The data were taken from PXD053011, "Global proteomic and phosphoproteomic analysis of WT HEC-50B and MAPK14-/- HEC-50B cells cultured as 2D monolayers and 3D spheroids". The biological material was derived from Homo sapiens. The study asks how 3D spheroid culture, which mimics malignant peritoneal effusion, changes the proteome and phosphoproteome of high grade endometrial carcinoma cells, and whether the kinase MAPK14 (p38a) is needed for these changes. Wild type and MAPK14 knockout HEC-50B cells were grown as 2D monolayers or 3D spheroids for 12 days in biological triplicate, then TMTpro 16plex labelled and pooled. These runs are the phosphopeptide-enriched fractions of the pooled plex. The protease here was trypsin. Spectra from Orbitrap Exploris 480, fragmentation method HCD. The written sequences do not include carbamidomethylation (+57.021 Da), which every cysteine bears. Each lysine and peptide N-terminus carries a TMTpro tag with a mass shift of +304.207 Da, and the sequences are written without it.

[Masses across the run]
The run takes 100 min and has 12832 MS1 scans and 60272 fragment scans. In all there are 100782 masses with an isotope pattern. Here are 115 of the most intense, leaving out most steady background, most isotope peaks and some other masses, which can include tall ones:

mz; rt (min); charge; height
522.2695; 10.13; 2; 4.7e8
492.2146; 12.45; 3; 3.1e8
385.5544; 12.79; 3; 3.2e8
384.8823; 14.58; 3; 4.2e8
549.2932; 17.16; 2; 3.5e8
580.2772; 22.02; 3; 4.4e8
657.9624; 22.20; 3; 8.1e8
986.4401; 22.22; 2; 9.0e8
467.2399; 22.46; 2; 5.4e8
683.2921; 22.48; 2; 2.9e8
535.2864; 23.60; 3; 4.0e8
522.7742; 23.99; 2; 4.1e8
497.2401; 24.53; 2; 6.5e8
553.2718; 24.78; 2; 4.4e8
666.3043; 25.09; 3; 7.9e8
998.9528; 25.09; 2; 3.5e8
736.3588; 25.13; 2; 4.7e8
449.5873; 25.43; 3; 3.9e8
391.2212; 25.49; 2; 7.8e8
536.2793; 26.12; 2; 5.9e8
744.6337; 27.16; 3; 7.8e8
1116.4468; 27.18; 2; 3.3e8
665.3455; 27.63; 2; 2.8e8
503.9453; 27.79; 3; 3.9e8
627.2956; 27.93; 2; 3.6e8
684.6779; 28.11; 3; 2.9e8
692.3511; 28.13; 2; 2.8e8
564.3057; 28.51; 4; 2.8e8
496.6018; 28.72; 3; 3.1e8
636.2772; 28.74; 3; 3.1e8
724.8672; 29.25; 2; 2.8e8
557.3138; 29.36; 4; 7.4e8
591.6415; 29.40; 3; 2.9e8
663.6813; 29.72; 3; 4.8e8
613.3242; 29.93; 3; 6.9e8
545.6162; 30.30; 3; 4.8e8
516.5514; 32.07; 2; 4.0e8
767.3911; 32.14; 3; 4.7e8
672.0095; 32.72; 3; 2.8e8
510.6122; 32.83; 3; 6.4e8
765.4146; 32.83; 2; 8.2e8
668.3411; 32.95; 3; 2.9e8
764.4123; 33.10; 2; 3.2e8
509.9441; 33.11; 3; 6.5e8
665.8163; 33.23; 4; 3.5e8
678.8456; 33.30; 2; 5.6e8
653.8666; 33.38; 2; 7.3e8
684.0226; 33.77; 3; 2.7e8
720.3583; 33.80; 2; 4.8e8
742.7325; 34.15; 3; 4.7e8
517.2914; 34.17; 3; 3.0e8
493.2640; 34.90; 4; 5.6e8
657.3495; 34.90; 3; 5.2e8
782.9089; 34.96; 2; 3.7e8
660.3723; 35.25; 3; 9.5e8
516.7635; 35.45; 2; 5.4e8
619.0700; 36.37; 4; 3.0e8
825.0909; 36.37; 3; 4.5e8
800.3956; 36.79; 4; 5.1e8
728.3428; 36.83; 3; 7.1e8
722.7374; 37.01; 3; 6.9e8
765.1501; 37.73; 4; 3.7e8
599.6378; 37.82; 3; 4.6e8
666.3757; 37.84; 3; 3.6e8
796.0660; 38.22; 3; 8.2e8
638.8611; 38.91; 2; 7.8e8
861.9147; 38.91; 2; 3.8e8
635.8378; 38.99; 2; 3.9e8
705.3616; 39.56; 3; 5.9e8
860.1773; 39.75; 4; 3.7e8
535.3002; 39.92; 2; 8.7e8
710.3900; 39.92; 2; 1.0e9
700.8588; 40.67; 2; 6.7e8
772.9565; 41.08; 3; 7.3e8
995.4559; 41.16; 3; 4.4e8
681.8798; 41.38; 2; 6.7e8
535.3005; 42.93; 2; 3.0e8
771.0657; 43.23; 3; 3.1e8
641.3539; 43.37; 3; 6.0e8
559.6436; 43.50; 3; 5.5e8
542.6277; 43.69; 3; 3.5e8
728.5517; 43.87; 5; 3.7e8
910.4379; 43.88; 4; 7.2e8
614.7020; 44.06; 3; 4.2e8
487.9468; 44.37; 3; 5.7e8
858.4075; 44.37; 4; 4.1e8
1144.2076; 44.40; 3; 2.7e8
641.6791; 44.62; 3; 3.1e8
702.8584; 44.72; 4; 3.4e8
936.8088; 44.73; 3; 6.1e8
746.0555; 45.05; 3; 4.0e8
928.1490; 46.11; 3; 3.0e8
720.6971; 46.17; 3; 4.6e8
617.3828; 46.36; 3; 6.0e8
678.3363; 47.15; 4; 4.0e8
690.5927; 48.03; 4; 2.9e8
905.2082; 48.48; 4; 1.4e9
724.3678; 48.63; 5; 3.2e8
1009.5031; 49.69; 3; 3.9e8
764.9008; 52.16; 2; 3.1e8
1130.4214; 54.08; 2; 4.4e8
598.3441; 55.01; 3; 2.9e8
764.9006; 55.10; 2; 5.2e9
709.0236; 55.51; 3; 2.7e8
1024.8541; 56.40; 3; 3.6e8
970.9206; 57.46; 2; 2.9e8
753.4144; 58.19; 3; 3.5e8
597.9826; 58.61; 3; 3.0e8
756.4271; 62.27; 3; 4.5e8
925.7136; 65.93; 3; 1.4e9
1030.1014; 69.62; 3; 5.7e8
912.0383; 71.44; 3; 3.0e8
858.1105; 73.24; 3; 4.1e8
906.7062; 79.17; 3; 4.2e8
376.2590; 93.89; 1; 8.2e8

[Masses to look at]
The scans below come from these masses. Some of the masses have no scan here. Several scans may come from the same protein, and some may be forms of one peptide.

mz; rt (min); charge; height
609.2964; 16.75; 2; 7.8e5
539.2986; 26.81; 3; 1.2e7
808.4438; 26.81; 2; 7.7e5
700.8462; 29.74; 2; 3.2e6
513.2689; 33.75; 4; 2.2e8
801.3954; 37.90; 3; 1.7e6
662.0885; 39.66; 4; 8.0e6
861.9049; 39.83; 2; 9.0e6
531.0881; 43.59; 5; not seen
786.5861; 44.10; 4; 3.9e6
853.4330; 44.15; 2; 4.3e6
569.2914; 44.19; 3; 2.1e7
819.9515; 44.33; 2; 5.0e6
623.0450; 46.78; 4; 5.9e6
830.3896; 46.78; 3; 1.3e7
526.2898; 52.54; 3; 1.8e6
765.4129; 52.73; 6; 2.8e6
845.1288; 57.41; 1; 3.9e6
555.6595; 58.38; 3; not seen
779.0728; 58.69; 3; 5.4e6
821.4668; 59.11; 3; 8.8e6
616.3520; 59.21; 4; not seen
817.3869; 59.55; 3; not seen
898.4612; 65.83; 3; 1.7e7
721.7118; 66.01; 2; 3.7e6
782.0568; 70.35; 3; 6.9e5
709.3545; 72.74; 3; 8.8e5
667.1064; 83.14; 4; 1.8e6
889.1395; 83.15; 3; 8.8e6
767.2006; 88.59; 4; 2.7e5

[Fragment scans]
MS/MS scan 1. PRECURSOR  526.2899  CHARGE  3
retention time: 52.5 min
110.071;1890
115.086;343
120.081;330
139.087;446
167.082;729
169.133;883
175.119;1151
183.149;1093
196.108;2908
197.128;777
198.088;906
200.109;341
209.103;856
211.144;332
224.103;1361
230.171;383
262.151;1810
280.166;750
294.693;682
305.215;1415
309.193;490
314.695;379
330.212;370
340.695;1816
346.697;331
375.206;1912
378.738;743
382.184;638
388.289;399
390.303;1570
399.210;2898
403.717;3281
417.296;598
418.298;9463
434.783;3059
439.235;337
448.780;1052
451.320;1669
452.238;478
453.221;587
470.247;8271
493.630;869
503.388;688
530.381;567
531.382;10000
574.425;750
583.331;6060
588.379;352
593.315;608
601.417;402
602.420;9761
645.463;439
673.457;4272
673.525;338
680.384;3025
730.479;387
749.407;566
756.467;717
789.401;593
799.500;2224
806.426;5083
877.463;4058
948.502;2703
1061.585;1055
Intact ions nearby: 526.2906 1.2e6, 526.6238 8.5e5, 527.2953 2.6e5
Peak identities: 175.119 -> y1 | 262.151 -> y2 | 399.210 -> y3 | 200.109 -> y3²⁺ | 470.247 -> y4 | 583.331 -> y5 | 680.384 -> y6 | 340.695 -> y6²⁺ | 418.298 -> b1 | 531.382 -> b2 | 602.420 -> b3 | 673.457 -> b4 | 730.479 -> b5 | 382.184 -> y3-NH3 | 452.238 -> y4-H2O | 453.221 -> y4-NH3 | 749.407 -> y7-H3PO4 | 375.206 -> y7-H3PO4²⁺ | 806.426 -> y8-H3PO4 | 403.717 -> y8-H3PO4²⁺ | 877.463 -> y9-H3PO4 | 439.235 -> y9-H3PO4²⁺ | 948.502 -> y10-H3PO4 | 1061.585 -> y11-H3PO4 | 799.500 -> b6-H3PO4 | 390.303 -> a1 | 503.388 -> a2 | 574.425 -> a3 | 645.463 -> a4 | 493.630 -> precursor-H3PO4³⁺ | 183.149 -> int. PL-CO | 209.103 -> int. AH | 211.144 -> int. PL | 110.071 -> H immonium | 305.215 -> tag ion
Suggested sequence: LLAAGS(ph)PLAHSR
Certainty: confident
Source protein: Palmitoyltransferase ZDHHC14 (ZDHHC14, Q8IZN3)

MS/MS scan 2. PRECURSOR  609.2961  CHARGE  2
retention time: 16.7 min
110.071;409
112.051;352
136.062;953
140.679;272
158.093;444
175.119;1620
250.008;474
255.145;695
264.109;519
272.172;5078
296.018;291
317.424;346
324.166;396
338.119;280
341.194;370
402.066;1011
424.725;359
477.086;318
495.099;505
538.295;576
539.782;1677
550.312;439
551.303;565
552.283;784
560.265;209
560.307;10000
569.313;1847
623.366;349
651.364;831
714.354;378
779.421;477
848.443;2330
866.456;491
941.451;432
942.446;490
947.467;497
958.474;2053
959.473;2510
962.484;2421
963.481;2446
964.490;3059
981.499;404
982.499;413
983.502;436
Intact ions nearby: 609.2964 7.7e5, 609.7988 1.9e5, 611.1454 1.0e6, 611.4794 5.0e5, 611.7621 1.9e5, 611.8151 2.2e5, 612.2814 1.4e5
Peak identities: 175.119 -> y1 | 272.172 -> y2 | 550.312 -> b3 | 651.364 -> b4 | 779.421 -> b5 | 158.093 -> y1-NH3 | 255.145 -> y2-NH3 | 341.194 -> y3-H3PO4 | 714.354 -> y7-H3PO4 | 848.443 -> b6-H3PO4 | 623.366 -> a4 | 560.307 -> precursor-H3PO4²⁺
Suggested sequence: TGSTQS(ph)PR
Certainty: confident
Source protein: TGF-beta-activated kinase 1 and MAP3K7-binding protein 3 (TAB3, Q8N5C8)

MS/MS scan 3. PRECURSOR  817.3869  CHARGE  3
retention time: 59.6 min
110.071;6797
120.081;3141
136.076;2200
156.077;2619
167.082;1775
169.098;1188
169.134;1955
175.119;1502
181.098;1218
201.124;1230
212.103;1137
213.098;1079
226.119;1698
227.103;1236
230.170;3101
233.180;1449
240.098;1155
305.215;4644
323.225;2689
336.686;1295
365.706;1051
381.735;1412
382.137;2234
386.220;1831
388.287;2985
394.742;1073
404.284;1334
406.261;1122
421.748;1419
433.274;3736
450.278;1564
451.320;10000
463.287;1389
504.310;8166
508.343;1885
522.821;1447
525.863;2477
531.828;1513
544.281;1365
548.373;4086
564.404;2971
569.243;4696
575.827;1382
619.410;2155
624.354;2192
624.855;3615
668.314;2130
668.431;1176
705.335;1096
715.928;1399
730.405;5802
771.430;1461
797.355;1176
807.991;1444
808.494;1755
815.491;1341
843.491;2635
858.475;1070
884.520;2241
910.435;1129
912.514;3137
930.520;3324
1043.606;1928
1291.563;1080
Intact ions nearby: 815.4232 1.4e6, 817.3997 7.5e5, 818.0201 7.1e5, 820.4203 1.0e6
Peak identities: 156.077 -> y1 | 213.098 -> y2 | 569.243 -> y6 | 668.314 -> y7 | 797.355 -> y8 | 910.435 -> y9 | 433.274 -> b1 | 504.310 -> b2 | 730.405 -> b4 | 843.491 -> b5 | 930.520 -> b6 | 1043.606 -> b7 | 912.514 -> b6-H2O | 815.491 -> a5 | 110.071 -> H immonium | 305.215 -> tag ion
Suggested sequence: QAPELSLS(ph)SQDLEVGGNQGH
Certainty: leaning
Close rivals: QAPELSLSS(ph)QDLEVGGNQGH (doubtful)
Source protein: a variant or close relative of DNA fragmentation factor subunit alpha (DFFA, O00273)

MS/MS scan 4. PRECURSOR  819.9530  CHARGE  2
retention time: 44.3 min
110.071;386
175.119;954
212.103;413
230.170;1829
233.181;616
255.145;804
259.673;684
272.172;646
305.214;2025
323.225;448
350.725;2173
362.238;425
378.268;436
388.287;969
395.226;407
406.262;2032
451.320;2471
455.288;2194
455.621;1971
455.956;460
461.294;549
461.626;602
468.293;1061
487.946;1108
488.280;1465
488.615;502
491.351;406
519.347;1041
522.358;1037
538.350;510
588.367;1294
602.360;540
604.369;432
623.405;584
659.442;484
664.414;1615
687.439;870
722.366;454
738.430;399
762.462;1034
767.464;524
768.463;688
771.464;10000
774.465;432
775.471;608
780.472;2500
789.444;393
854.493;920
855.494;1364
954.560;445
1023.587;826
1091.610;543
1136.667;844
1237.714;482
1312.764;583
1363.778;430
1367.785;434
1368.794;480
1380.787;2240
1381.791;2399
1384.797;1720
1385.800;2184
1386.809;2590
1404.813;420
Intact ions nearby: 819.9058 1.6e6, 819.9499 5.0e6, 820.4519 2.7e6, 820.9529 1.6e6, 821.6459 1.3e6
Peak identities: 451.320 -> y1 | 522.358 -> y2 | 623.405 -> y3 | 767.464 -> y5 | 854.493 -> y6 | 406.262 -> b1 | 519.347 -> b2 | 588.367 -> b3-H3PO4 | 687.439 -> b4-H3PO4 | 774.465 -> b5-H3PO4 | 378.268 -> a1 | 491.351 -> a2 | 305.214 -> tag ion
Suggested sequence: TIS(ph)VSGSTAK
Certainty: confident
Source protein: DmX-like protein 2 (DMXL2, Q8TDJ6)

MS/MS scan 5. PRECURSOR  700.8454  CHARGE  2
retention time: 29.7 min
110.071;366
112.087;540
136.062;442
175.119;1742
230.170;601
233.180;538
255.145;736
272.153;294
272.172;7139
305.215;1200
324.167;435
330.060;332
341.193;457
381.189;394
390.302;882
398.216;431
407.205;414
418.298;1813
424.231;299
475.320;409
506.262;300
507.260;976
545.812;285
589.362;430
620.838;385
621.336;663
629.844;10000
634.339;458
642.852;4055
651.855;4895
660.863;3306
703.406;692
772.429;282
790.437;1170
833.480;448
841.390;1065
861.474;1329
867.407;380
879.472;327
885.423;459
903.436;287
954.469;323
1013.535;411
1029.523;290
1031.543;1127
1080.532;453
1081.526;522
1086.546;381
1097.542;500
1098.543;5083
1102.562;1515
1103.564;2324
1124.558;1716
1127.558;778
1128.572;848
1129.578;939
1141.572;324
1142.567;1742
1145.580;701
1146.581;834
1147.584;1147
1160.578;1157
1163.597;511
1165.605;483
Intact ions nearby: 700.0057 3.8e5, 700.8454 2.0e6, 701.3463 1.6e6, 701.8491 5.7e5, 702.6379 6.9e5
Peak identities: 175.119 -> y1 | 272.172 -> y2 | 418.298 -> b1 | 475.320 -> b2 | 589.362 -> b3 | 703.406 -> b4 | 790.437 -> b5 | 861.474 -> b6 | 255.145 -> y2-NH3 | 341.193 -> y3-H3PO4 | 885.423 -> y9-H3PO4 | 772.429 -> b5-H2O | 1031.543 -> b8-H3PO4 | 390.302 -> a1 | 833.480 -> a6 | 651.855 -> precursor-H3PO4²⁺ | 112.087 -> R-NH3 immonium | 305.215 -> tag ion
Suggested sequence: IGNNSATS(ph)PR
Certainty: confident
Source protein: TGF-beta-activated kinase 1 and MAP3K7-binding protein 2 (TAB2, Q9NYJ8)

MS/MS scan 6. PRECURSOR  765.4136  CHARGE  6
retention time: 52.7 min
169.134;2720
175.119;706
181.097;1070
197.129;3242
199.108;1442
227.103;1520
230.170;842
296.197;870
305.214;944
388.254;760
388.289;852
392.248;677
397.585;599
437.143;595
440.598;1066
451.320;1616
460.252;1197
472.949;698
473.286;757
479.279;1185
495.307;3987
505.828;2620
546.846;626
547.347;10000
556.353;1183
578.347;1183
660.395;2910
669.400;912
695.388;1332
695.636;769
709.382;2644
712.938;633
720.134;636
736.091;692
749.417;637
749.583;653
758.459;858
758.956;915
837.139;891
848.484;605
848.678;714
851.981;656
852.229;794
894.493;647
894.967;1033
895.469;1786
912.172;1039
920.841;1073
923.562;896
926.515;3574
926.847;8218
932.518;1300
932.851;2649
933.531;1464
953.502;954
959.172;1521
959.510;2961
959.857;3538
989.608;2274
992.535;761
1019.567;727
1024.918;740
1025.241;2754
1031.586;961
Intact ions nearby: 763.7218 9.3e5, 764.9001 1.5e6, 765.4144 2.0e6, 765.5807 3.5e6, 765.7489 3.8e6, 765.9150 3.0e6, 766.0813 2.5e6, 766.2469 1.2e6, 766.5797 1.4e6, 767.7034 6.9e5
Peak identities: 175.119 -> y1 | 460.252 -> y4 | 989.608 -> y6 | 495.307 -> y6²⁺ | 959.172 -> y23³⁺ | 392.248 -> b1 | 479.279 -> b2 | 578.347 -> b3 | 505.828 -> b4²⁺ | 709.382 -> b7²⁺ | 712.938 -> y10-H3PO4²⁺ | 547.347 -> b5-H3PO4²⁺ | 660.395 -> b7-H3PO4²⁺ | 758.459 -> b9-H3PO4²⁺ | 296.197 -> int. PVV | 305.214 -> tag ion | 758.956 -> b9-H3PO4²⁺ iso1 | 959.510 -> y23³⁺ iso1
Suggested sequence: SSVKT(ph)PEPVVPTAPELRPSTSTDRPVT(ph)PKPTSR
Certainty: leaning
Source protein: Mediator of DNA damage checkpoint protein 1 (MDC1, Q14676), if the peptide is right

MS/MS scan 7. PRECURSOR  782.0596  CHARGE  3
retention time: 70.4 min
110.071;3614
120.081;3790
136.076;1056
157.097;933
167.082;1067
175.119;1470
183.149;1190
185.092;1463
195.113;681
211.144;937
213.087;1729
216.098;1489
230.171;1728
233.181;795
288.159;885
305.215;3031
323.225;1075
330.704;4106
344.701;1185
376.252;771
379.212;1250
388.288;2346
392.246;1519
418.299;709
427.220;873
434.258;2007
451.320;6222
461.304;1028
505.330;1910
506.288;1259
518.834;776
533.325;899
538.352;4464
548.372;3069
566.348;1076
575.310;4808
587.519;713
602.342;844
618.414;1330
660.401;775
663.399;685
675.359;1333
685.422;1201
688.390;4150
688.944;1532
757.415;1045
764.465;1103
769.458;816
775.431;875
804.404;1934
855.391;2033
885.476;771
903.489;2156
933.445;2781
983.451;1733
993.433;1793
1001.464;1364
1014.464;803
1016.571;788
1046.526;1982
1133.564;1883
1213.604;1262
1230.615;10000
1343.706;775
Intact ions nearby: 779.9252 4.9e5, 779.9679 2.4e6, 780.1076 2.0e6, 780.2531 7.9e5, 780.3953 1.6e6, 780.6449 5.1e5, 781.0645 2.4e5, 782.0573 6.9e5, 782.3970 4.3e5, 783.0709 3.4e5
Peak identities: 175.119 -> y1 | 675.359 -> y5 | 804.404 -> y6 | 933.445 -> y7 | 1046.526 -> y8 | 1133.564 -> y9 | 1230.615 -> y10 | 1343.706 -> y11 | 392.246 -> b1 | 506.288 -> b2 | 1001.464 -> b6 | 575.310 -> b3-H3PO4 | 688.390 -> b4-H3PO4 | 775.431 -> b5-H3PO4 | 855.391 -> b5-H2O | 903.489 -> b6-H3PO4 | 983.451 -> b6-H2O | 1016.571 -> b7-H3PO4 | 427.220 -> int. PSLE | 305.215 -> tag ion
Suggested sequence: SNS(ph)ISQIPSLEEMQQLR
Certainty: confident
Source protein: TGF-beta-activated kinase 1 and MAP3K7-binding protein 2 (TAB2, Q9NYJ8)

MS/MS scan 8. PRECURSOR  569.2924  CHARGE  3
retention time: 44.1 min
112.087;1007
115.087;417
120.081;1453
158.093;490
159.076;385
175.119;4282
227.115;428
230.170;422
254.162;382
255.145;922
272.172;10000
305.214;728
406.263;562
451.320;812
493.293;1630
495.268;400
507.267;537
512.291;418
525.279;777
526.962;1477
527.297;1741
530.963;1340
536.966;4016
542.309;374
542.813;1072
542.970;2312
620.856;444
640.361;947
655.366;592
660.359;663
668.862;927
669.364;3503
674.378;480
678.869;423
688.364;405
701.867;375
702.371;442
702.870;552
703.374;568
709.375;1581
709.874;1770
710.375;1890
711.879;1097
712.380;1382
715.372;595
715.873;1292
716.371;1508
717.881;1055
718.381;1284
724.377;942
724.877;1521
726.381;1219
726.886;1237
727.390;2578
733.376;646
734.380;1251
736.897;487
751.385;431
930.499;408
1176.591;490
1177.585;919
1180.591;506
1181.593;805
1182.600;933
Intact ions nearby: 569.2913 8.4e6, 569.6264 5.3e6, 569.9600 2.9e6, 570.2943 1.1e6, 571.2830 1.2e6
Peak identities: 175.119 -> y1 | 272.172 -> y2 | 406.263 -> b1 | 493.293 -> b2 | 640.361 -> b3 | 727.390 -> b4 | 542.309 -> b7²⁺ | 158.093 -> y1-NH3 | 254.162 -> y2-H2O | 255.145 -> y2-NH3 | 525.279 -> y5-H3PO4 | 668.862 -> b10-H3PO4²⁺ | 112.087 -> R-NH3 immonium | 120.081 -> F immonium | 305.214 -> tag ion
Suggested sequence: TSFSLSRPSS(ph)PR
Certainty: fairly confident
Close rivals: TSFSLSRPS(ph)SPR (doubtful)
Source protein: RNA exonuclease 1 homolog (REXO1, Q8N1G1)

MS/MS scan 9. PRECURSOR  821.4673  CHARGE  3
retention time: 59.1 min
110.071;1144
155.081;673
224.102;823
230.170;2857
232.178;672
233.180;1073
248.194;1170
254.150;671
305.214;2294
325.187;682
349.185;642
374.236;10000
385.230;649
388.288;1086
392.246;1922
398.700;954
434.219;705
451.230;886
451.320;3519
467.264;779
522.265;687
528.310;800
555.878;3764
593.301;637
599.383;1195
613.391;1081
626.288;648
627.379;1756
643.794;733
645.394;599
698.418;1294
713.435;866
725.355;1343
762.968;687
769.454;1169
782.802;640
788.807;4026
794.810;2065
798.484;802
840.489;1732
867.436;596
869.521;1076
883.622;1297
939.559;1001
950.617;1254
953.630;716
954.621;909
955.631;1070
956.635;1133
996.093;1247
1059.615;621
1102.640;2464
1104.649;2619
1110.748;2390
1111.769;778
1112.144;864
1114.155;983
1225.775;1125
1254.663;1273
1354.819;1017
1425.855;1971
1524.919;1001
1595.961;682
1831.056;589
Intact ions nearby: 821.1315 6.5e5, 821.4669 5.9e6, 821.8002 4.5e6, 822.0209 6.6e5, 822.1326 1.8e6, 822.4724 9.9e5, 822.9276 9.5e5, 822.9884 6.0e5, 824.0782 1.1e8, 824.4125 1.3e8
Peak identities: 451.320 -> y1 | 883.622 -> y2 | 1110.748 -> y5 | 555.878 -> y5²⁺ | 1225.775 -> y6 | 613.391 -> y6²⁺ | 1354.819 -> y7 | 1425.855 -> y8 | 713.435 -> y8²⁺ | 1524.919 -> y9 | 762.968 -> y9²⁺ | 1595.961 -> y10 | 798.484 -> y10²⁺ | 869.521 -> y12²⁺ | 996.093 -> y15²⁺ | 626.288 -> b3 | 725.355 -> b4 | 867.436 -> b6 | 528.310 -> b3-H3PO4 | 627.379 -> b4-H3PO4 | 698.418 -> b5-H3PO4 | 769.454 -> b6-H3PO4 | 840.489 -> b7-H3PO4 | 939.559 -> b8-H3PO4 | 1254.663 -> b11-H3PO4 | 788.807 -> precursor-H3PO4³⁺ | 155.081 -> int. PG | 254.150 -> int. PGV | 325.187 -> int. PGVA | 467.264 -> int. PGVAAA | 305.214 -> tag ion
Suggested sequence: S(ph)PGVAAAVAEDGGLKK
Certainty: confident
Source protein: DCN1-like protein 5 (DCUN1D5, Q9BTE7)

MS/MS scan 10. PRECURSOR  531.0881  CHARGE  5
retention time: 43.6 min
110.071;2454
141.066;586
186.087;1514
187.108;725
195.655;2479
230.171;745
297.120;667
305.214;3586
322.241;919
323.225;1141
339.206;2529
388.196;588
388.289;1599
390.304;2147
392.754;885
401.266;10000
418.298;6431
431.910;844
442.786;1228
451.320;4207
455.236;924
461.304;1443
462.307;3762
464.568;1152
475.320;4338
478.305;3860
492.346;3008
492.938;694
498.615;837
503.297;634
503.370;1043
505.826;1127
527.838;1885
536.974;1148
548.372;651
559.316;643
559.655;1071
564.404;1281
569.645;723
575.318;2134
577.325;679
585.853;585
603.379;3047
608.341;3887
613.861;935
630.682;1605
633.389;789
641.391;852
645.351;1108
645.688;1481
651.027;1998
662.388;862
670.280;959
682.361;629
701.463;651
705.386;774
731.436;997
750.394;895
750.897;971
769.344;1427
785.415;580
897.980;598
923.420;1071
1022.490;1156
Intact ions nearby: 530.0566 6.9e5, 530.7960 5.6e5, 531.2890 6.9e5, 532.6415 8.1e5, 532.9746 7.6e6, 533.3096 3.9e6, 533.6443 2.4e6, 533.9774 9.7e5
Peak identities: 451.320 -> y1 | 401.266 -> y4²⁺ | 418.298 -> b1 | 475.320 -> b2 | 603.379 -> b3 | 731.436 -> b4 | 750.394 -> b11²⁺ | 392.754 -> y4-NH3²⁺ | 442.786 -> y5-H3PO4²⁺ | 478.305 -> y6-H3PO4²⁺ | 527.838 -> y7-H3PO4²⁺ | 613.861 -> y9-H3PO4²⁺ | 662.388 -> y10-H3PO4²⁺ | 390.304 -> a1 | 305.214 -> tag ion | 750.897 -> b11²⁺ iso1
Suggested sequence: IGQQVDREPGDVAT(ph)PPRK
Certainty: confident
Source protein: Origin recognition complex subunit 6 (ORC6, Q9Y5N6)

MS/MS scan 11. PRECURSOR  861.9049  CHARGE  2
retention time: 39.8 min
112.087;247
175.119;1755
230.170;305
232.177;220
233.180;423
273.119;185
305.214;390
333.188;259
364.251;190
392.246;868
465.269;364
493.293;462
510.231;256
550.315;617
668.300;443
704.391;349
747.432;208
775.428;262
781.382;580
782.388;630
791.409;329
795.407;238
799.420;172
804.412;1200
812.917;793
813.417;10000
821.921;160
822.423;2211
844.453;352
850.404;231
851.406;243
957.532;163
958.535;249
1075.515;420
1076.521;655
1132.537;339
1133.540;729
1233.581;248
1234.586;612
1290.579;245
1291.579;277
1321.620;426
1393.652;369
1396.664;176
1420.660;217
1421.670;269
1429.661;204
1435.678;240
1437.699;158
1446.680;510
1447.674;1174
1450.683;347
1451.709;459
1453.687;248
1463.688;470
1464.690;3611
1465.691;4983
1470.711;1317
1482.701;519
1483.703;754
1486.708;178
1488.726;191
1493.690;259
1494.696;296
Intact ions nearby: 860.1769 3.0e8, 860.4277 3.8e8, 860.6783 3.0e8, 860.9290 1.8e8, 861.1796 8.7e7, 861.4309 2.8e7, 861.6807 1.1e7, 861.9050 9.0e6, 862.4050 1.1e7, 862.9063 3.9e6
Peak identities: 175.119 -> y1 | 510.231 -> y4 | 668.300 -> y6 | 781.382 -> y7 | 392.246 -> b1 | 493.293 -> b2 | 550.315 -> b3 | 704.391 -> b5 | 775.428 -> b6 | 273.119 -> y2-NH3 | 850.404 -> y8-H3PO4 | 1075.515 -> y11-H3PO4 | 1132.537 -> y12-H3PO4 | 1233.581 -> y13-H3PO4 | 844.453 -> b7-H3PO4 | 957.532 -> b8-H3PO4 | 364.251 -> a1 | 747.432 -> a6 | 812.917 -> precursor-H3PO4²⁺ | 112.087 -> R-NH3 immonium | 305.214 -> tag ion | 851.406 -> y8-H3PO4 iso1
Suggested sequence: STGPGAS(ph)LGTGYDR
Certainty: confident
Source protein: Claudin-3 (CLDN3, O15551)

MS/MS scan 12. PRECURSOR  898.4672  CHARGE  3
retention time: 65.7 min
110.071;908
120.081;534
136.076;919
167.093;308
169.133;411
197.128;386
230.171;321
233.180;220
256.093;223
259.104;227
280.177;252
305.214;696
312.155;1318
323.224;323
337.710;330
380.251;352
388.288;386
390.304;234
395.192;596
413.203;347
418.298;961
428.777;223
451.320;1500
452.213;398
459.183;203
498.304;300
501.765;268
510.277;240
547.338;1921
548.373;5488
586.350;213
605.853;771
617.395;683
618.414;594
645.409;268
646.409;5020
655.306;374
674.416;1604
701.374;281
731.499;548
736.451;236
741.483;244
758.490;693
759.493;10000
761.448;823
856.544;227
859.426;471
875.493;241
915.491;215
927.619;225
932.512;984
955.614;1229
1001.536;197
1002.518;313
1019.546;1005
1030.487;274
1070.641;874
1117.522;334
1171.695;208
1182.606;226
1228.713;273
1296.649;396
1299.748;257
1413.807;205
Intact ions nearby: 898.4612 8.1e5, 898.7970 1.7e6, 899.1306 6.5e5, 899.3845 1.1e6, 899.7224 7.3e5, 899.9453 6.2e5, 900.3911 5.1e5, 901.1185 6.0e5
Peak identities: 451.320 -> y1 | 548.373 -> y2 | 859.426 -> y5 | 1030.487 -> y7 | 1117.522 -> y8 | 418.298 -> b1 | 547.338 -> b2 | 646.409 -> b3 | 759.493 -> b4 | 856.544 -> b5 | 955.614 -> b6 | 1070.641 -> b7 | 1171.695 -> b8 | 1228.713 -> b9 | 1299.748 -> b10 | 617.395 -> y3-H3PO4 | 674.416 -> y4-H3PO4 | 337.710 -> y4-H3PO4²⁺ | 761.448 -> y5-H3PO4 | 875.493 -> y6-H3PO4 | 932.512 -> y7-H3PO4 | 1019.546 -> y8-H3PO4 | 510.277 -> y8-H3PO4²⁺ | 1182.606 -> y9-H3PO4 | 1296.649 -> y11-H3PO4 | 741.483 -> b4-H2O | 390.304 -> a1 | 618.414 -> a3 | 731.499 -> a4 | 927.619 -> a6 | 169.133 -> int. PV-CO | 197.128 -> int. PV | 259.104 -> int. SGN | 312.155 -> int. PVD | 413.203 -> int. PVDT | 136.076 -> Y immonium | 305.214 -> tag ion
Suggested sequence: IEVLPVDTGAGGYSGNSGS(ph)PK
Certainty: fairly confident
Source protein: USP6 N-terminal-like protein (USP6NL, Q92738)

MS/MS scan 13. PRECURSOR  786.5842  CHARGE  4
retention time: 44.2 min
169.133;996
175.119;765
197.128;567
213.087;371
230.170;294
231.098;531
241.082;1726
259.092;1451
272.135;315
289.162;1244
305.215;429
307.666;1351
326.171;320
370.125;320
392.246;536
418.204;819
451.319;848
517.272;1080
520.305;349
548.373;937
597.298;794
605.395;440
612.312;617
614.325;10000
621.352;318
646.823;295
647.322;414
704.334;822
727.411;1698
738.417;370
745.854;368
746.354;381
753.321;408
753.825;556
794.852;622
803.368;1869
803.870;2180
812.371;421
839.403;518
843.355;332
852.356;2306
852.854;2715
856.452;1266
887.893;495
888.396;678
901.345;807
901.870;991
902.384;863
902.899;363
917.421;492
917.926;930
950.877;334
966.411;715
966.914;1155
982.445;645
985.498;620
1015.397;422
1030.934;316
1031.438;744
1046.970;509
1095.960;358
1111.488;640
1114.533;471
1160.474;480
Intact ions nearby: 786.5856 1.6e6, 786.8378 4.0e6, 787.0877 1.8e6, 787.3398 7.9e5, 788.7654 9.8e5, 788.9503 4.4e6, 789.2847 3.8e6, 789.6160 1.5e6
Peak identities: 175.119 -> y1 | 289.162 -> y2 | 418.204 -> y3 | 517.272 -> y4 | 614.325 -> y5 | 307.666 -> y5²⁺ | 727.411 -> y6 | 856.452 -> y7 | 985.498 -> y8 | 1114.533 -> y9 | 392.246 -> b1 | 520.305 -> b2 | 621.352 -> b3 | 612.312 -> b8²⁺ | 753.321 -> b10²⁺ | 901.345 -> b12²⁺ | 950.877 -> b13²⁺ | 1015.397 -> b14²⁺ | 272.135 -> y2-NH3 | 597.298 -> y5-NH3 | 646.823 -> b9-H3PO4²⁺ | 704.334 -> b10-H3PO4²⁺ | 852.356 -> b12-H3PO4²⁺ | 966.411 -> b14-H3PO4²⁺ | 1030.934 -> b15-H3PO4²⁺ | 169.133 -> int. PV-CO | 197.128 -> int. PV | 213.087 -> int. TE-H2O | 231.098 -> int. TE | 241.082 -> int. EE-H2O | 259.092 -> int. EE | 326.171 -> int. PVE | 305.215 -> tag ion | 647.322 -> b9-H3PO4²⁺ iso1 | 753.825 -> b10²⁺ iso1 | 852.854 -> b12-H3PO4²⁺ iso1 | 966.914 -> b14-H3PO4²⁺ iso1 | 1031.438 -> b15-H3PO4²⁺ iso1
Suggested sequence: SQTTTERDS(ph)DT(ph)DVEEEELPVENR
Certainty: leaning
Close rivals: SQTT(ph)TERDSDT(ph)DVEEEELPVENR (doubtful); SQTTT(ph)ERDSDT(ph)DVEEEELPVENR (doubtful)
Source protein: Mediator of DNA damage checkpoint protein 1 (MDC1, Q14676)

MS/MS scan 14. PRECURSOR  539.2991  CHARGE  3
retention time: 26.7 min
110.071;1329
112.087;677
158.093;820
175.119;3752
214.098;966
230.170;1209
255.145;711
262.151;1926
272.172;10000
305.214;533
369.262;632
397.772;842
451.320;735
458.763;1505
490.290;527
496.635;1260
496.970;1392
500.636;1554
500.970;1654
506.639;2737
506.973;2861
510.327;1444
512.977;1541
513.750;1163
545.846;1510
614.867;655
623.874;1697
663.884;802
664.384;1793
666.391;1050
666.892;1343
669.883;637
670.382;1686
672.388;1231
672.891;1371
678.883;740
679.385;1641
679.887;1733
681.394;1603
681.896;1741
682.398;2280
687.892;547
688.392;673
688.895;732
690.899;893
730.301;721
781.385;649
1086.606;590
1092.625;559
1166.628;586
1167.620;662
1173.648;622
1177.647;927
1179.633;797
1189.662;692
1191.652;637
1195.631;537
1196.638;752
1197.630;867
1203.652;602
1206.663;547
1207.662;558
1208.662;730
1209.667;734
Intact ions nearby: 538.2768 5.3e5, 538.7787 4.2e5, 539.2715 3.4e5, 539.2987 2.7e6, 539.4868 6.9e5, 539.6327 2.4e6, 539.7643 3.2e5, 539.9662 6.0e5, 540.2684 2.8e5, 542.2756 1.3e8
Peak identities: 175.119 -> y1 | 272.172 -> y2 | 369.262 -> b1²⁺ | 397.772 -> b2²⁺ | 510.327 -> b4²⁺ | 545.846 -> b5²⁺ | 158.093 -> y1-NH3 | 255.145 -> y2-NH3 | 623.874 -> b7-H3PO4²⁺ | 506.639 -> precursor-H3PO4³⁺ | 112.087 -> R-NH3 immonium | 305.214 -> tag ion | 506.973 -> precursor-H3PO4³⁺ iso1
Suggested sequence: KGPQASS(ph)PR
Certainty: fairly confident
Source protein: RNA exonuclease 1 homolog (REXO1, Q8N1G1)

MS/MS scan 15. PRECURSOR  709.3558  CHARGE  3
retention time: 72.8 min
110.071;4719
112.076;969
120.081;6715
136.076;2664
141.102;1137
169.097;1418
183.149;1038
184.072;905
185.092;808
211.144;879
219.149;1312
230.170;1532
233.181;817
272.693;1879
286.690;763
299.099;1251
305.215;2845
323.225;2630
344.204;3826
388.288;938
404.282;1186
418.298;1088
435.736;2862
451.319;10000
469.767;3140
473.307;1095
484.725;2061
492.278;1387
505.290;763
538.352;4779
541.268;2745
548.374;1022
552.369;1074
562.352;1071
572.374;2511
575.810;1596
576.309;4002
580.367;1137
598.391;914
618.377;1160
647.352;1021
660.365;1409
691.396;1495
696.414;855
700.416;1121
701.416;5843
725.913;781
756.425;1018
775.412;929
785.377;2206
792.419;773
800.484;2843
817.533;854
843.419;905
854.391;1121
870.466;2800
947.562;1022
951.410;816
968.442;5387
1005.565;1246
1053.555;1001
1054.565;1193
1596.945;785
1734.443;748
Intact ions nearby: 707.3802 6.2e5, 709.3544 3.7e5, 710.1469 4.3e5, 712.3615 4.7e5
Peak identities: 451.319 -> y1 | 538.352 -> y2 | 701.416 -> y3 | 800.484 -> y4 | 404.282 -> b1 | 785.377 -> b4 | 473.307 -> b2-H3PO4 | 572.374 -> b3-H3PO4 | 854.391 -> b5-H3PO4 | 968.442 -> b6-H3PO4 | 120.081 -> F immonium | 136.076 -> Y immonium | 305.215 -> tag ion
Suggested sequence: VS(ph)VDS(ph)NLFVYSK
Certainty: confident
Source protein: DmX-like protein 2 (DMXL2, Q8TDJ6)

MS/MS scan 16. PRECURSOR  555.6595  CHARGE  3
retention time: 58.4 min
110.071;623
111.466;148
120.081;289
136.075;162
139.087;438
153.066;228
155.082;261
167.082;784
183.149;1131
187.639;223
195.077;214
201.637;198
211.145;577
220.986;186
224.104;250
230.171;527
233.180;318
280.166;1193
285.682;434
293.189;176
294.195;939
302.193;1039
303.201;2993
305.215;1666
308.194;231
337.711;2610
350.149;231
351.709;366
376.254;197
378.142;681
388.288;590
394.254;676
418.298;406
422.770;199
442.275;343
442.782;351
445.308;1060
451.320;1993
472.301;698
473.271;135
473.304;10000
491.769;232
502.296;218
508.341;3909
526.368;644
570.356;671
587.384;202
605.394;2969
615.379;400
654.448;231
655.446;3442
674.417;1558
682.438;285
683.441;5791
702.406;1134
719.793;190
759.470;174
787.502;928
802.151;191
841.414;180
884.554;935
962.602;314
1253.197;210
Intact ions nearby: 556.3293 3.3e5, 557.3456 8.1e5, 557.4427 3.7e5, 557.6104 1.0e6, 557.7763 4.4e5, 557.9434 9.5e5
Peak identities: 451.320 -> y1 | 508.341 -> y2 | 605.394 -> y3 | 303.201 -> y3²⁺ | 491.769 -> y6²⁺ | 473.304 -> b2 | 570.356 -> b3 | 683.441 -> b4 | 587.384 -> y3-H2O | 674.417 -> y4-H3PO4 | 337.711 -> y4-H3PO4²⁺ | 787.502 -> y5-H3PO4 | 394.254 -> y5-H3PO4²⁺ | 884.554 -> y6-H3PO4 | 442.782 -> y6-H3PO4²⁺ | 962.602 -> b7-H3PO4 | 445.308 -> a2 | 655.446 -> a4 | 155.082 -> int. PG | 183.149 -> int. PL-CO | 211.145 -> int. PL | 378.142 -> int. PLS(ph) | 305.215 -> tag ion
Suggested sequence: PAPLPLS(ph)PGK
Certainty: fairly confident

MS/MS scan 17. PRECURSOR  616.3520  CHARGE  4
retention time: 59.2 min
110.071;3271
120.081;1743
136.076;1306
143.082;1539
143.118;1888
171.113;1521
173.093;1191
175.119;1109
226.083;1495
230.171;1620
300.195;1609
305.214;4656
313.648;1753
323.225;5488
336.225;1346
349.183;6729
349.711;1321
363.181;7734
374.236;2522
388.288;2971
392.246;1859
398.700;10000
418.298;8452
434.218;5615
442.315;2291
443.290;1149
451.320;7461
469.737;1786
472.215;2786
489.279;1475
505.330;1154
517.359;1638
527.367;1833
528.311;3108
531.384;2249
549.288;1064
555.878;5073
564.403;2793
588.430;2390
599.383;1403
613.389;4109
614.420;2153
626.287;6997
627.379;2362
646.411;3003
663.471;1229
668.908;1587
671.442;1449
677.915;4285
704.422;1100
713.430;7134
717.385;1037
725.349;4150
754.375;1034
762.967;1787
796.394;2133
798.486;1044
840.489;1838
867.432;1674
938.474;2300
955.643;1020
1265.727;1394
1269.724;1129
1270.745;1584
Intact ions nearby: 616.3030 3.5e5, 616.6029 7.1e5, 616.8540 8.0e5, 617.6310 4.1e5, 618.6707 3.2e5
Same neutral mass as scan 9, in a different charge state and at about the same time. Recurring here: that scan's b4, b6, y1, y5²⁺, y6²⁺, y8²⁺, y9²⁺ and y10²⁺.
Peak identities: 451.320 -> y1 | 442.315 -> y2²⁺ | 527.367 -> y4²⁺ | 555.878 -> y5²⁺ | 613.389 -> y6²⁺ | 677.915 -> y7²⁺ | 713.430 -> y8²⁺ | 762.967 -> y9²⁺ | 798.486 -> y10²⁺ | 472.215 -> b1 | 626.287 -> b3 | 725.349 -> b4 | 796.394 -> b5 | 867.432 -> b6 | 938.474 -> b7 | 668.908 -> y7-H2O²⁺ | 704.422 -> y8-H2O²⁺ | 528.311 -> b3-H3PO4 | 627.379 -> b4-H3PO4 | 840.489 -> b7-H3PO4 | 305.214 -> tag ion
Suggested sequence: S(ph)PGVAAAVAEDGGLKK
Certainty: confident
Source protein: DCN1-like protein 5 (DCUN1D5, Q9BTE7)

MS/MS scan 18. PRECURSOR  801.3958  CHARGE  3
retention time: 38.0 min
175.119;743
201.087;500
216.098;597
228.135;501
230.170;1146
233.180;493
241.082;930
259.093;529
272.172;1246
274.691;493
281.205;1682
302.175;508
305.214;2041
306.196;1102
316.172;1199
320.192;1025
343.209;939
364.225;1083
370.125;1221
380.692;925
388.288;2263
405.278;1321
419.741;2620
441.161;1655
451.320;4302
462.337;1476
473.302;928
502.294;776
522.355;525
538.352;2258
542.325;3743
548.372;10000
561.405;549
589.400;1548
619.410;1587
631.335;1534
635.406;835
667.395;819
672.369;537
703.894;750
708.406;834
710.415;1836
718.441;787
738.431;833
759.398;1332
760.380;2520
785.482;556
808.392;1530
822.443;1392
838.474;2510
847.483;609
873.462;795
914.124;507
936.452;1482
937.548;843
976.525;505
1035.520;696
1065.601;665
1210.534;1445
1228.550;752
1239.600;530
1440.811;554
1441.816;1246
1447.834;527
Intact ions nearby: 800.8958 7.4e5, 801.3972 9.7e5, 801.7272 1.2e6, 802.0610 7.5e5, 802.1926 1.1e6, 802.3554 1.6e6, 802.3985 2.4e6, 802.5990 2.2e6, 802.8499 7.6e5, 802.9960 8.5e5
Peak identities: 451.320 -> y1 | 548.372 -> y2 | 274.691 -> y2²⁺ | 708.406 -> y3 | 822.443 -> y5 | 1239.600 -> y9 | 473.302 -> b2 | 808.392 -> b5 | 936.452 -> b6 | 1035.520 -> b7 | 542.325 -> b3-H3PO4 | 710.415 -> b5-H3PO4 | 838.474 -> b6-H3PO4 | 937.548 -> b7-H3PO4 | 1065.601 -> b8-H3PO4 | 305.214 -> tag ion
Suggested sequence: PAS(ph)PAQVQSSQDGGCPK
Certainty: confident
Source protein: RNA exonuclease 1 homolog (REXO1, Q8N1G1)

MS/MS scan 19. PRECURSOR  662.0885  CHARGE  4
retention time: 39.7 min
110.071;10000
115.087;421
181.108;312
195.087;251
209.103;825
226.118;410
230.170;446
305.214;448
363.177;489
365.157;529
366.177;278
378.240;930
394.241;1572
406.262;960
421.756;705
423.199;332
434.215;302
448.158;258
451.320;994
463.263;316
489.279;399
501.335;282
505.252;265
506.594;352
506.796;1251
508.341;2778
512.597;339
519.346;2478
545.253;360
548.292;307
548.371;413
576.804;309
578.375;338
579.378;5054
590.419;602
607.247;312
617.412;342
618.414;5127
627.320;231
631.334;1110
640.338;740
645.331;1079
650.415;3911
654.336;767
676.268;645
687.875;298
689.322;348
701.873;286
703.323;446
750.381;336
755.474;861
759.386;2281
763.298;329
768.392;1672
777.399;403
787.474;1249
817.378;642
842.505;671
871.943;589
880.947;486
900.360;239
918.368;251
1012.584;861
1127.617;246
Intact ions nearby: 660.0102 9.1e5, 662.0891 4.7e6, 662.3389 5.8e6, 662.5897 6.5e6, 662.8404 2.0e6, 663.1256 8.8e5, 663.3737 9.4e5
Peak identities: 451.320 -> y1 | 508.341 -> y2 | 579.378 -> y3 | 650.415 -> y4 | 787.474 -> y5 | 394.241 -> y5²⁺ | 1012.584 -> y7 | 506.796 -> y7²⁺ | 1127.617 -> y8 | 406.262 -> b1 | 519.346 -> b2 | 618.414 -> b3 | 755.474 -> b4 | 378.240 -> b4²⁺ | 842.505 -> b5 | 421.756 -> b5²⁺ | 505.252 -> b6²⁺ | 703.323 -> b10²⁺ | 817.378 -> b12²⁺ | 545.253 -> b12³⁺ | 501.335 -> b2-H2O | 654.336 -> b10-H3PO4²⁺ | 768.392 -> b12-H3PO4²⁺ | 880.947 -> b14-H3PO4²⁺ | 590.419 -> a3 | 181.108 -> int. HA-CO | 195.087 -> int. GH | 209.103 -> int. HA | 226.118 -> int. PQ | 363.177 -> int. PQH | 366.177 -> int. HID | 423.199 -> int. DGHI | 434.215 -> int. PQHA | 110.071 -> H immonium | 305.214 -> tag ion
Suggested sequence: TLVHSS(ph)SDGHIDPQHAAGK
Certainty: leaning
Close rivals: TLVHSSS(ph)DGHIDPQHAAGK (doubtful)
Source protein: TGF-beta-activated kinase 1 and MAP3K7-binding protein 3 (TAB3, Q8N5C8)

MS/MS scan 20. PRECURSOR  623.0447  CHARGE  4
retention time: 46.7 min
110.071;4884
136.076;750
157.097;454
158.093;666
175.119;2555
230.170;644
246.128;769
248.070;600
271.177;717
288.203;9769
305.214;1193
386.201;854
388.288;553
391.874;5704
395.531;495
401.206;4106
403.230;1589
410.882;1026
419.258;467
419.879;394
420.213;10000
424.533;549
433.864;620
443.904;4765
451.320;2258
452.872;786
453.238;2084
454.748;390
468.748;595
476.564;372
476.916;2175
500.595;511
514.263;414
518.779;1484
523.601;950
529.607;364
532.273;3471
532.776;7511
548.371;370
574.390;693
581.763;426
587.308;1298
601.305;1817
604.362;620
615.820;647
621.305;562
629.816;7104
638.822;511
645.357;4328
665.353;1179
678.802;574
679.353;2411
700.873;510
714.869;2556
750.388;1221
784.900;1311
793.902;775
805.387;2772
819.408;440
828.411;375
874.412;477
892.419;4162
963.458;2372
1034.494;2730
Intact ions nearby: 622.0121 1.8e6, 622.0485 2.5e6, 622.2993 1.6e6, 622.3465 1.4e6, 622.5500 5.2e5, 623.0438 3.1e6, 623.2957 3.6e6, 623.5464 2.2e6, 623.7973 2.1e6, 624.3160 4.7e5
Peak identities: 175.119 -> y1 | 288.203 -> y2 | 403.230 -> y3 | 532.273 -> y4 | 645.357 -> y5 | 805.387 -> y6 | 892.419 -> y7 | 963.458 -> y8 | 1034.494 -> y9 | 419.258 -> b1 | 581.763 -> b6²⁺ | 433.864 -> b7³⁺ | 678.802 -> b8²⁺ | 452.872 -> b8³⁺ | 158.093 -> y1-NH3 | 271.177 -> y2-NH3 | 386.201 -> y3-NH3 | 514.263 -> y4-H2O | 874.412 -> y7-H2O | 468.748 -> b5-H3PO4²⁺ | 532.776 -> b6-H3PO4²⁺ | 601.305 -> b7-H3PO4²⁺ | 629.816 -> b8-H3PO4²⁺ | 679.353 -> b9-H3PO4²⁺ | 714.869 -> b10-H3PO4²⁺ | 750.388 -> b11-H3PO4²⁺ | 793.902 -> b12-H3PO4²⁺ | 157.097 -> int. GV | 248.070 -> int. SC | 110.071 -> H immonium | 136.076 -> Y immonium | 305.214 -> tag ion
Suggested sequence: NYS(ph)REQHGVAASCLEDLR
Certainty: confident
Source protein: DNA fragmentation factor subunit alpha (DFFA, O00273)

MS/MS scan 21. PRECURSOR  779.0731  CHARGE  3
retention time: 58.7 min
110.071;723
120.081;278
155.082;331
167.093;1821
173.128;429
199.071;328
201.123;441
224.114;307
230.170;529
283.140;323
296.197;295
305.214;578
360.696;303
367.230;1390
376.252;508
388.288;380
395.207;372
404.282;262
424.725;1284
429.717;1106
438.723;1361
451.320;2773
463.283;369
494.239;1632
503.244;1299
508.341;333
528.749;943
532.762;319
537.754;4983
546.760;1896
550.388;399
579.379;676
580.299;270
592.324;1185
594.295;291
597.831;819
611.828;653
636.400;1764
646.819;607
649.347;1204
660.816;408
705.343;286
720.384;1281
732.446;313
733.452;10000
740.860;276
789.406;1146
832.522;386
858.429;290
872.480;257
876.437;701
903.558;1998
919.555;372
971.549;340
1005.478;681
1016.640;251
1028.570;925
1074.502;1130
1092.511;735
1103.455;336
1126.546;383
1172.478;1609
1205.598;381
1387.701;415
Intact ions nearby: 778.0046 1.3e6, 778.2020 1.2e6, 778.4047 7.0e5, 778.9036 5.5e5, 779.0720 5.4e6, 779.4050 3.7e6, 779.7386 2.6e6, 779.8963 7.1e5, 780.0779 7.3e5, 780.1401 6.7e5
Peak identities: 451.320 -> y1 | 579.379 -> y2 | 636.400 -> y3 | 733.452 -> y4 | 367.230 -> y4²⁺ | 832.522 -> y5 | 919.555 -> y6 | 376.252 -> b1 | 463.283 -> b2 | 592.324 -> b3 | 649.347 -> b4 | 720.384 -> b5 | 1103.455 -> b8 | 789.406 -> b6-H3PO4 | 876.437 -> b7-H3PO4 | 1005.478 -> b8-H3PO4 | 1092.511 -> b9-H3PO4 | 1172.478 -> b9-H2O | 1205.598 -> b10-H3PO4 | 155.082 -> int. PG | 173.128 -> int. SL-CO | 201.123 -> int. SL | 283.140 -> int. PGQ | 305.214 -> tag ion
Suggested sequence: ASEGAS(ph)SESLLSVPGQK
Certainty: fairly confident
Close rivals: ASEGASS(ph)ESLLSVPGQK (doubtful)
Source protein: DmX-like protein 2 (DMXL2, Q8TDJ6)

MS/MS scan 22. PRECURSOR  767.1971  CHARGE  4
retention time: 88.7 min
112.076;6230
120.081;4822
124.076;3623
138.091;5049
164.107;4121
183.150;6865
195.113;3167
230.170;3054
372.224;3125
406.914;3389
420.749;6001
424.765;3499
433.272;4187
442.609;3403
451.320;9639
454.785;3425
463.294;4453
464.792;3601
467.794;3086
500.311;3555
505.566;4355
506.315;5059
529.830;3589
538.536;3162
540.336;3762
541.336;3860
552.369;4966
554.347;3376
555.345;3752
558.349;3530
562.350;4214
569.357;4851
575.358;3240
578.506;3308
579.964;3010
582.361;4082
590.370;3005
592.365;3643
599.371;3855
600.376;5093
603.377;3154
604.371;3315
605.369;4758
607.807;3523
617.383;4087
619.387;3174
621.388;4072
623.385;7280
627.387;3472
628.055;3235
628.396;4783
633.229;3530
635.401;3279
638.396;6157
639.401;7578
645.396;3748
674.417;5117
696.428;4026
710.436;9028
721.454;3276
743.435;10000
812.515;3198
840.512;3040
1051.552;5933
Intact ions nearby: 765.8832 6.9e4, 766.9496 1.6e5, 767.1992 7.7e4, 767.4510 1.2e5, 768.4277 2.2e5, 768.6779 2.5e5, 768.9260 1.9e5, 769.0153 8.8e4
Peak identities: 451.320 -> y1 | 552.369 -> y2 | 639.401 -> y3 | 710.436 -> y4 | 696.428 -> y11²⁺ | 433.272 -> b1 | 674.417 -> b3 | 1051.552 -> b6 | 621.388 -> y3-H2O | 743.435 -> b4-H3PO4 | 619.387 -> int. PLPLPT
Suggested sequence: QLQS(ph)PLPLPTTLPLLSASIASTK picked at isotope +1
Certainty: fairly confident
Source protein: DmX-like protein 2 (DMXL2, Q8TDJ6)

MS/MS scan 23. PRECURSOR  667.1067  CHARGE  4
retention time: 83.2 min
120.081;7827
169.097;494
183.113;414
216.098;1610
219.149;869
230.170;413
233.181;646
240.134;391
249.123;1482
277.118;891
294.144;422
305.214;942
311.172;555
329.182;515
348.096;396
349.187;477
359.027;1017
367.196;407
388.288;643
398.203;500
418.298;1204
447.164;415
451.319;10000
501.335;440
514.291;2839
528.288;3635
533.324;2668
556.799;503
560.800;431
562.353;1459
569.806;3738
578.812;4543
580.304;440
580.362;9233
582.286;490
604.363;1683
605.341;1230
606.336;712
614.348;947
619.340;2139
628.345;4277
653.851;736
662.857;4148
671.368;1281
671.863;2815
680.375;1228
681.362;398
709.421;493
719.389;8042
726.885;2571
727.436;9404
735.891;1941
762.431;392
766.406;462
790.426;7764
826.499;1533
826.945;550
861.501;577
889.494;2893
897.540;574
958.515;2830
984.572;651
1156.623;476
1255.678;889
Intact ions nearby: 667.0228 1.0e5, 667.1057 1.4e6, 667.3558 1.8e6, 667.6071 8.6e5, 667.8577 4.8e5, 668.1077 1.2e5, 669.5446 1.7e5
Peak identities: 451.319 -> y1 | 580.362 -> y2 | 727.436 -> y3 | 826.499 -> y4 | 897.540 -> y5 | 984.572 -> y6 | 418.298 -> b1 | 533.324 -> b2 | 604.363 -> b3 | 719.389 -> b4 | 790.426 -> b5 | 889.494 -> b6 | 562.353 -> y2-H2O | 709.421 -> y3-H2O | 958.515 -> b7-H3PO4 | 1156.623 -> b9-H3PO4 | 1255.678 -> b10-H3PO4 | 762.431 -> a5 | 861.501 -> a6 | 216.098 -> int. SQ | 249.123 -> int. FE-CO | 277.118 -> int. FE | 311.172 -> int. SQL-H2O | 329.182 -> int. SQL | 120.081 -> F immonium | 305.214 -> tag ion
Suggested sequence: LDADAVS(ph)PTVSQLSAVFEK
Certainty: confident
Source protein: Neurabin-2 (PPP1R9B, Q96SB3)

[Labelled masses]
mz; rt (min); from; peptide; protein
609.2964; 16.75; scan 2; TGSTQS(ph)PR; TAB3
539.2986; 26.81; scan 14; KGPQASS(ph)PR; REXO1
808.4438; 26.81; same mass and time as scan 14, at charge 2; KGPQASS(ph)PR; REXO1
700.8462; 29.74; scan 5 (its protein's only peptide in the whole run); IGNNSATS(ph)PR; TAB2 (rests on one peptide)
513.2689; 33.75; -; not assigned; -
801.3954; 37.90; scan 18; PAS(ph)PAQVQSSQDGGCPK; REXO1
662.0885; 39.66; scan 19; TLVHSS(ph)SDGHIDPQHAAGK (site uncertain); TAB3
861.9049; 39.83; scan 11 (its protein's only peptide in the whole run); STGPGAS(ph)LGTGYDR; CLDN3 (rests on one peptide)
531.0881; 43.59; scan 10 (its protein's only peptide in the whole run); IGQQVDREPGDVAT(ph)PPRK; ORC6 (rests on one peptide)
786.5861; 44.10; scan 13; SQTTTERDS(ph)DT(ph)DVEEEELPVENR (site uncertain); MDC1
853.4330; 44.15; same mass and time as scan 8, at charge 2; TSFSLSRPSS(ph)PR (site uncertain); REXO1
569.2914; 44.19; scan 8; TSFSLSRPSS(ph)PR (site uncertain); REXO1
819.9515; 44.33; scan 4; TIS(ph)VSGSTAK; DMXL2
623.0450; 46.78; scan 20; NYS(ph)REQHGVAASCLEDLR; DFFA
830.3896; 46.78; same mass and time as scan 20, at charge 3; NYS(ph)REQHGVAASCLEDLR; DFFA
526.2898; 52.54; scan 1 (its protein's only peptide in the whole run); LLAAGS(ph)PLAHSR; ZDHHC14 (rests on one peptide)
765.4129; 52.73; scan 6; SSVKT(ph)PEPVVPTAPELRPSTSTDRPVT(ph)PKPTSR (uncertain); MDC1, if the peptide is right
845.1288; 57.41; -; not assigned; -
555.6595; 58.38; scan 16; PAPLPLS(ph)PGK; -
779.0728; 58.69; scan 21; ASEGAS(ph)SESLLSVPGQK (site uncertain); DMXL2
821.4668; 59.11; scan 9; S(ph)PGVAAAVAEDGGLKK; DCUN1D5
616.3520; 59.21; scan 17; S(ph)PGVAAAVAEDGGLKK; DCUN1D5
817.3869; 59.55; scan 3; QAPELSLS(ph)SQDLEVGGNQGH (site uncertain); a variant or close relative of DFFA
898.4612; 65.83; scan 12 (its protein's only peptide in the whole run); IEVLPVDTGAGGYSGNSGS(ph)PK; USP6NL (rests on one peptide)
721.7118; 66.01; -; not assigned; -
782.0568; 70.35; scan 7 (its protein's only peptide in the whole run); SNS(ph)ISQIPSLEEMQQLR; TAB2 (rests on one peptide)
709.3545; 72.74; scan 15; VS(ph)VDS(ph)NLFVYSK; DMXL2
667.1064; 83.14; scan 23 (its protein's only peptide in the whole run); LDADAVS(ph)PTVSQLSAVFEK; PPP1R9B (rests on one peptide)
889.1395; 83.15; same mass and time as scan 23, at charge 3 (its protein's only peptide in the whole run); LDADAVS(ph)PTVSQLSAVFEK; PPP1R9B (rests on one peptide)
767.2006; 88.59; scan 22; QLQS(ph)PLPLPTTLPLLSASIASTK picked at isotope +1; DMXL2

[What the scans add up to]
- Scans 2 and 19: 2 peptides of TGF-beta-activated kinase 1 and MAP3K7-binding protein 3 (TAB3, Q8N5C8). These scans cover residues 97-115 and 667-674 of its 712 residues.
- Scans 3 and 20: 2 peptides of DNA fragmentation factor subunit alpha (DFFA, O00273) or of its close relatives.
- Scans 4, 15, 21 and 22: 4 peptides of DmX-like protein 2 (DMXL2, Q8TDJ6). These scans cover residues 924-940, 1139-1150, 1398-1407 and 2194-2216 of its 3036 residues.
- Scans 5 and 7: 2 peptides of TGF-beta-activated kinase 1 and MAP3K7-binding protein 2 (TAB2, Q9NYJ8). These scans cover residues 443-452 and 580-596 of its 693 residues.
- Scans 8, 14 and 18: 3 peptides of RNA exonuclease 1 homolog (REXO1, Q8N1G1). These scans cover residues 356-372, 416-424 and 905-916 of its 1221 residues.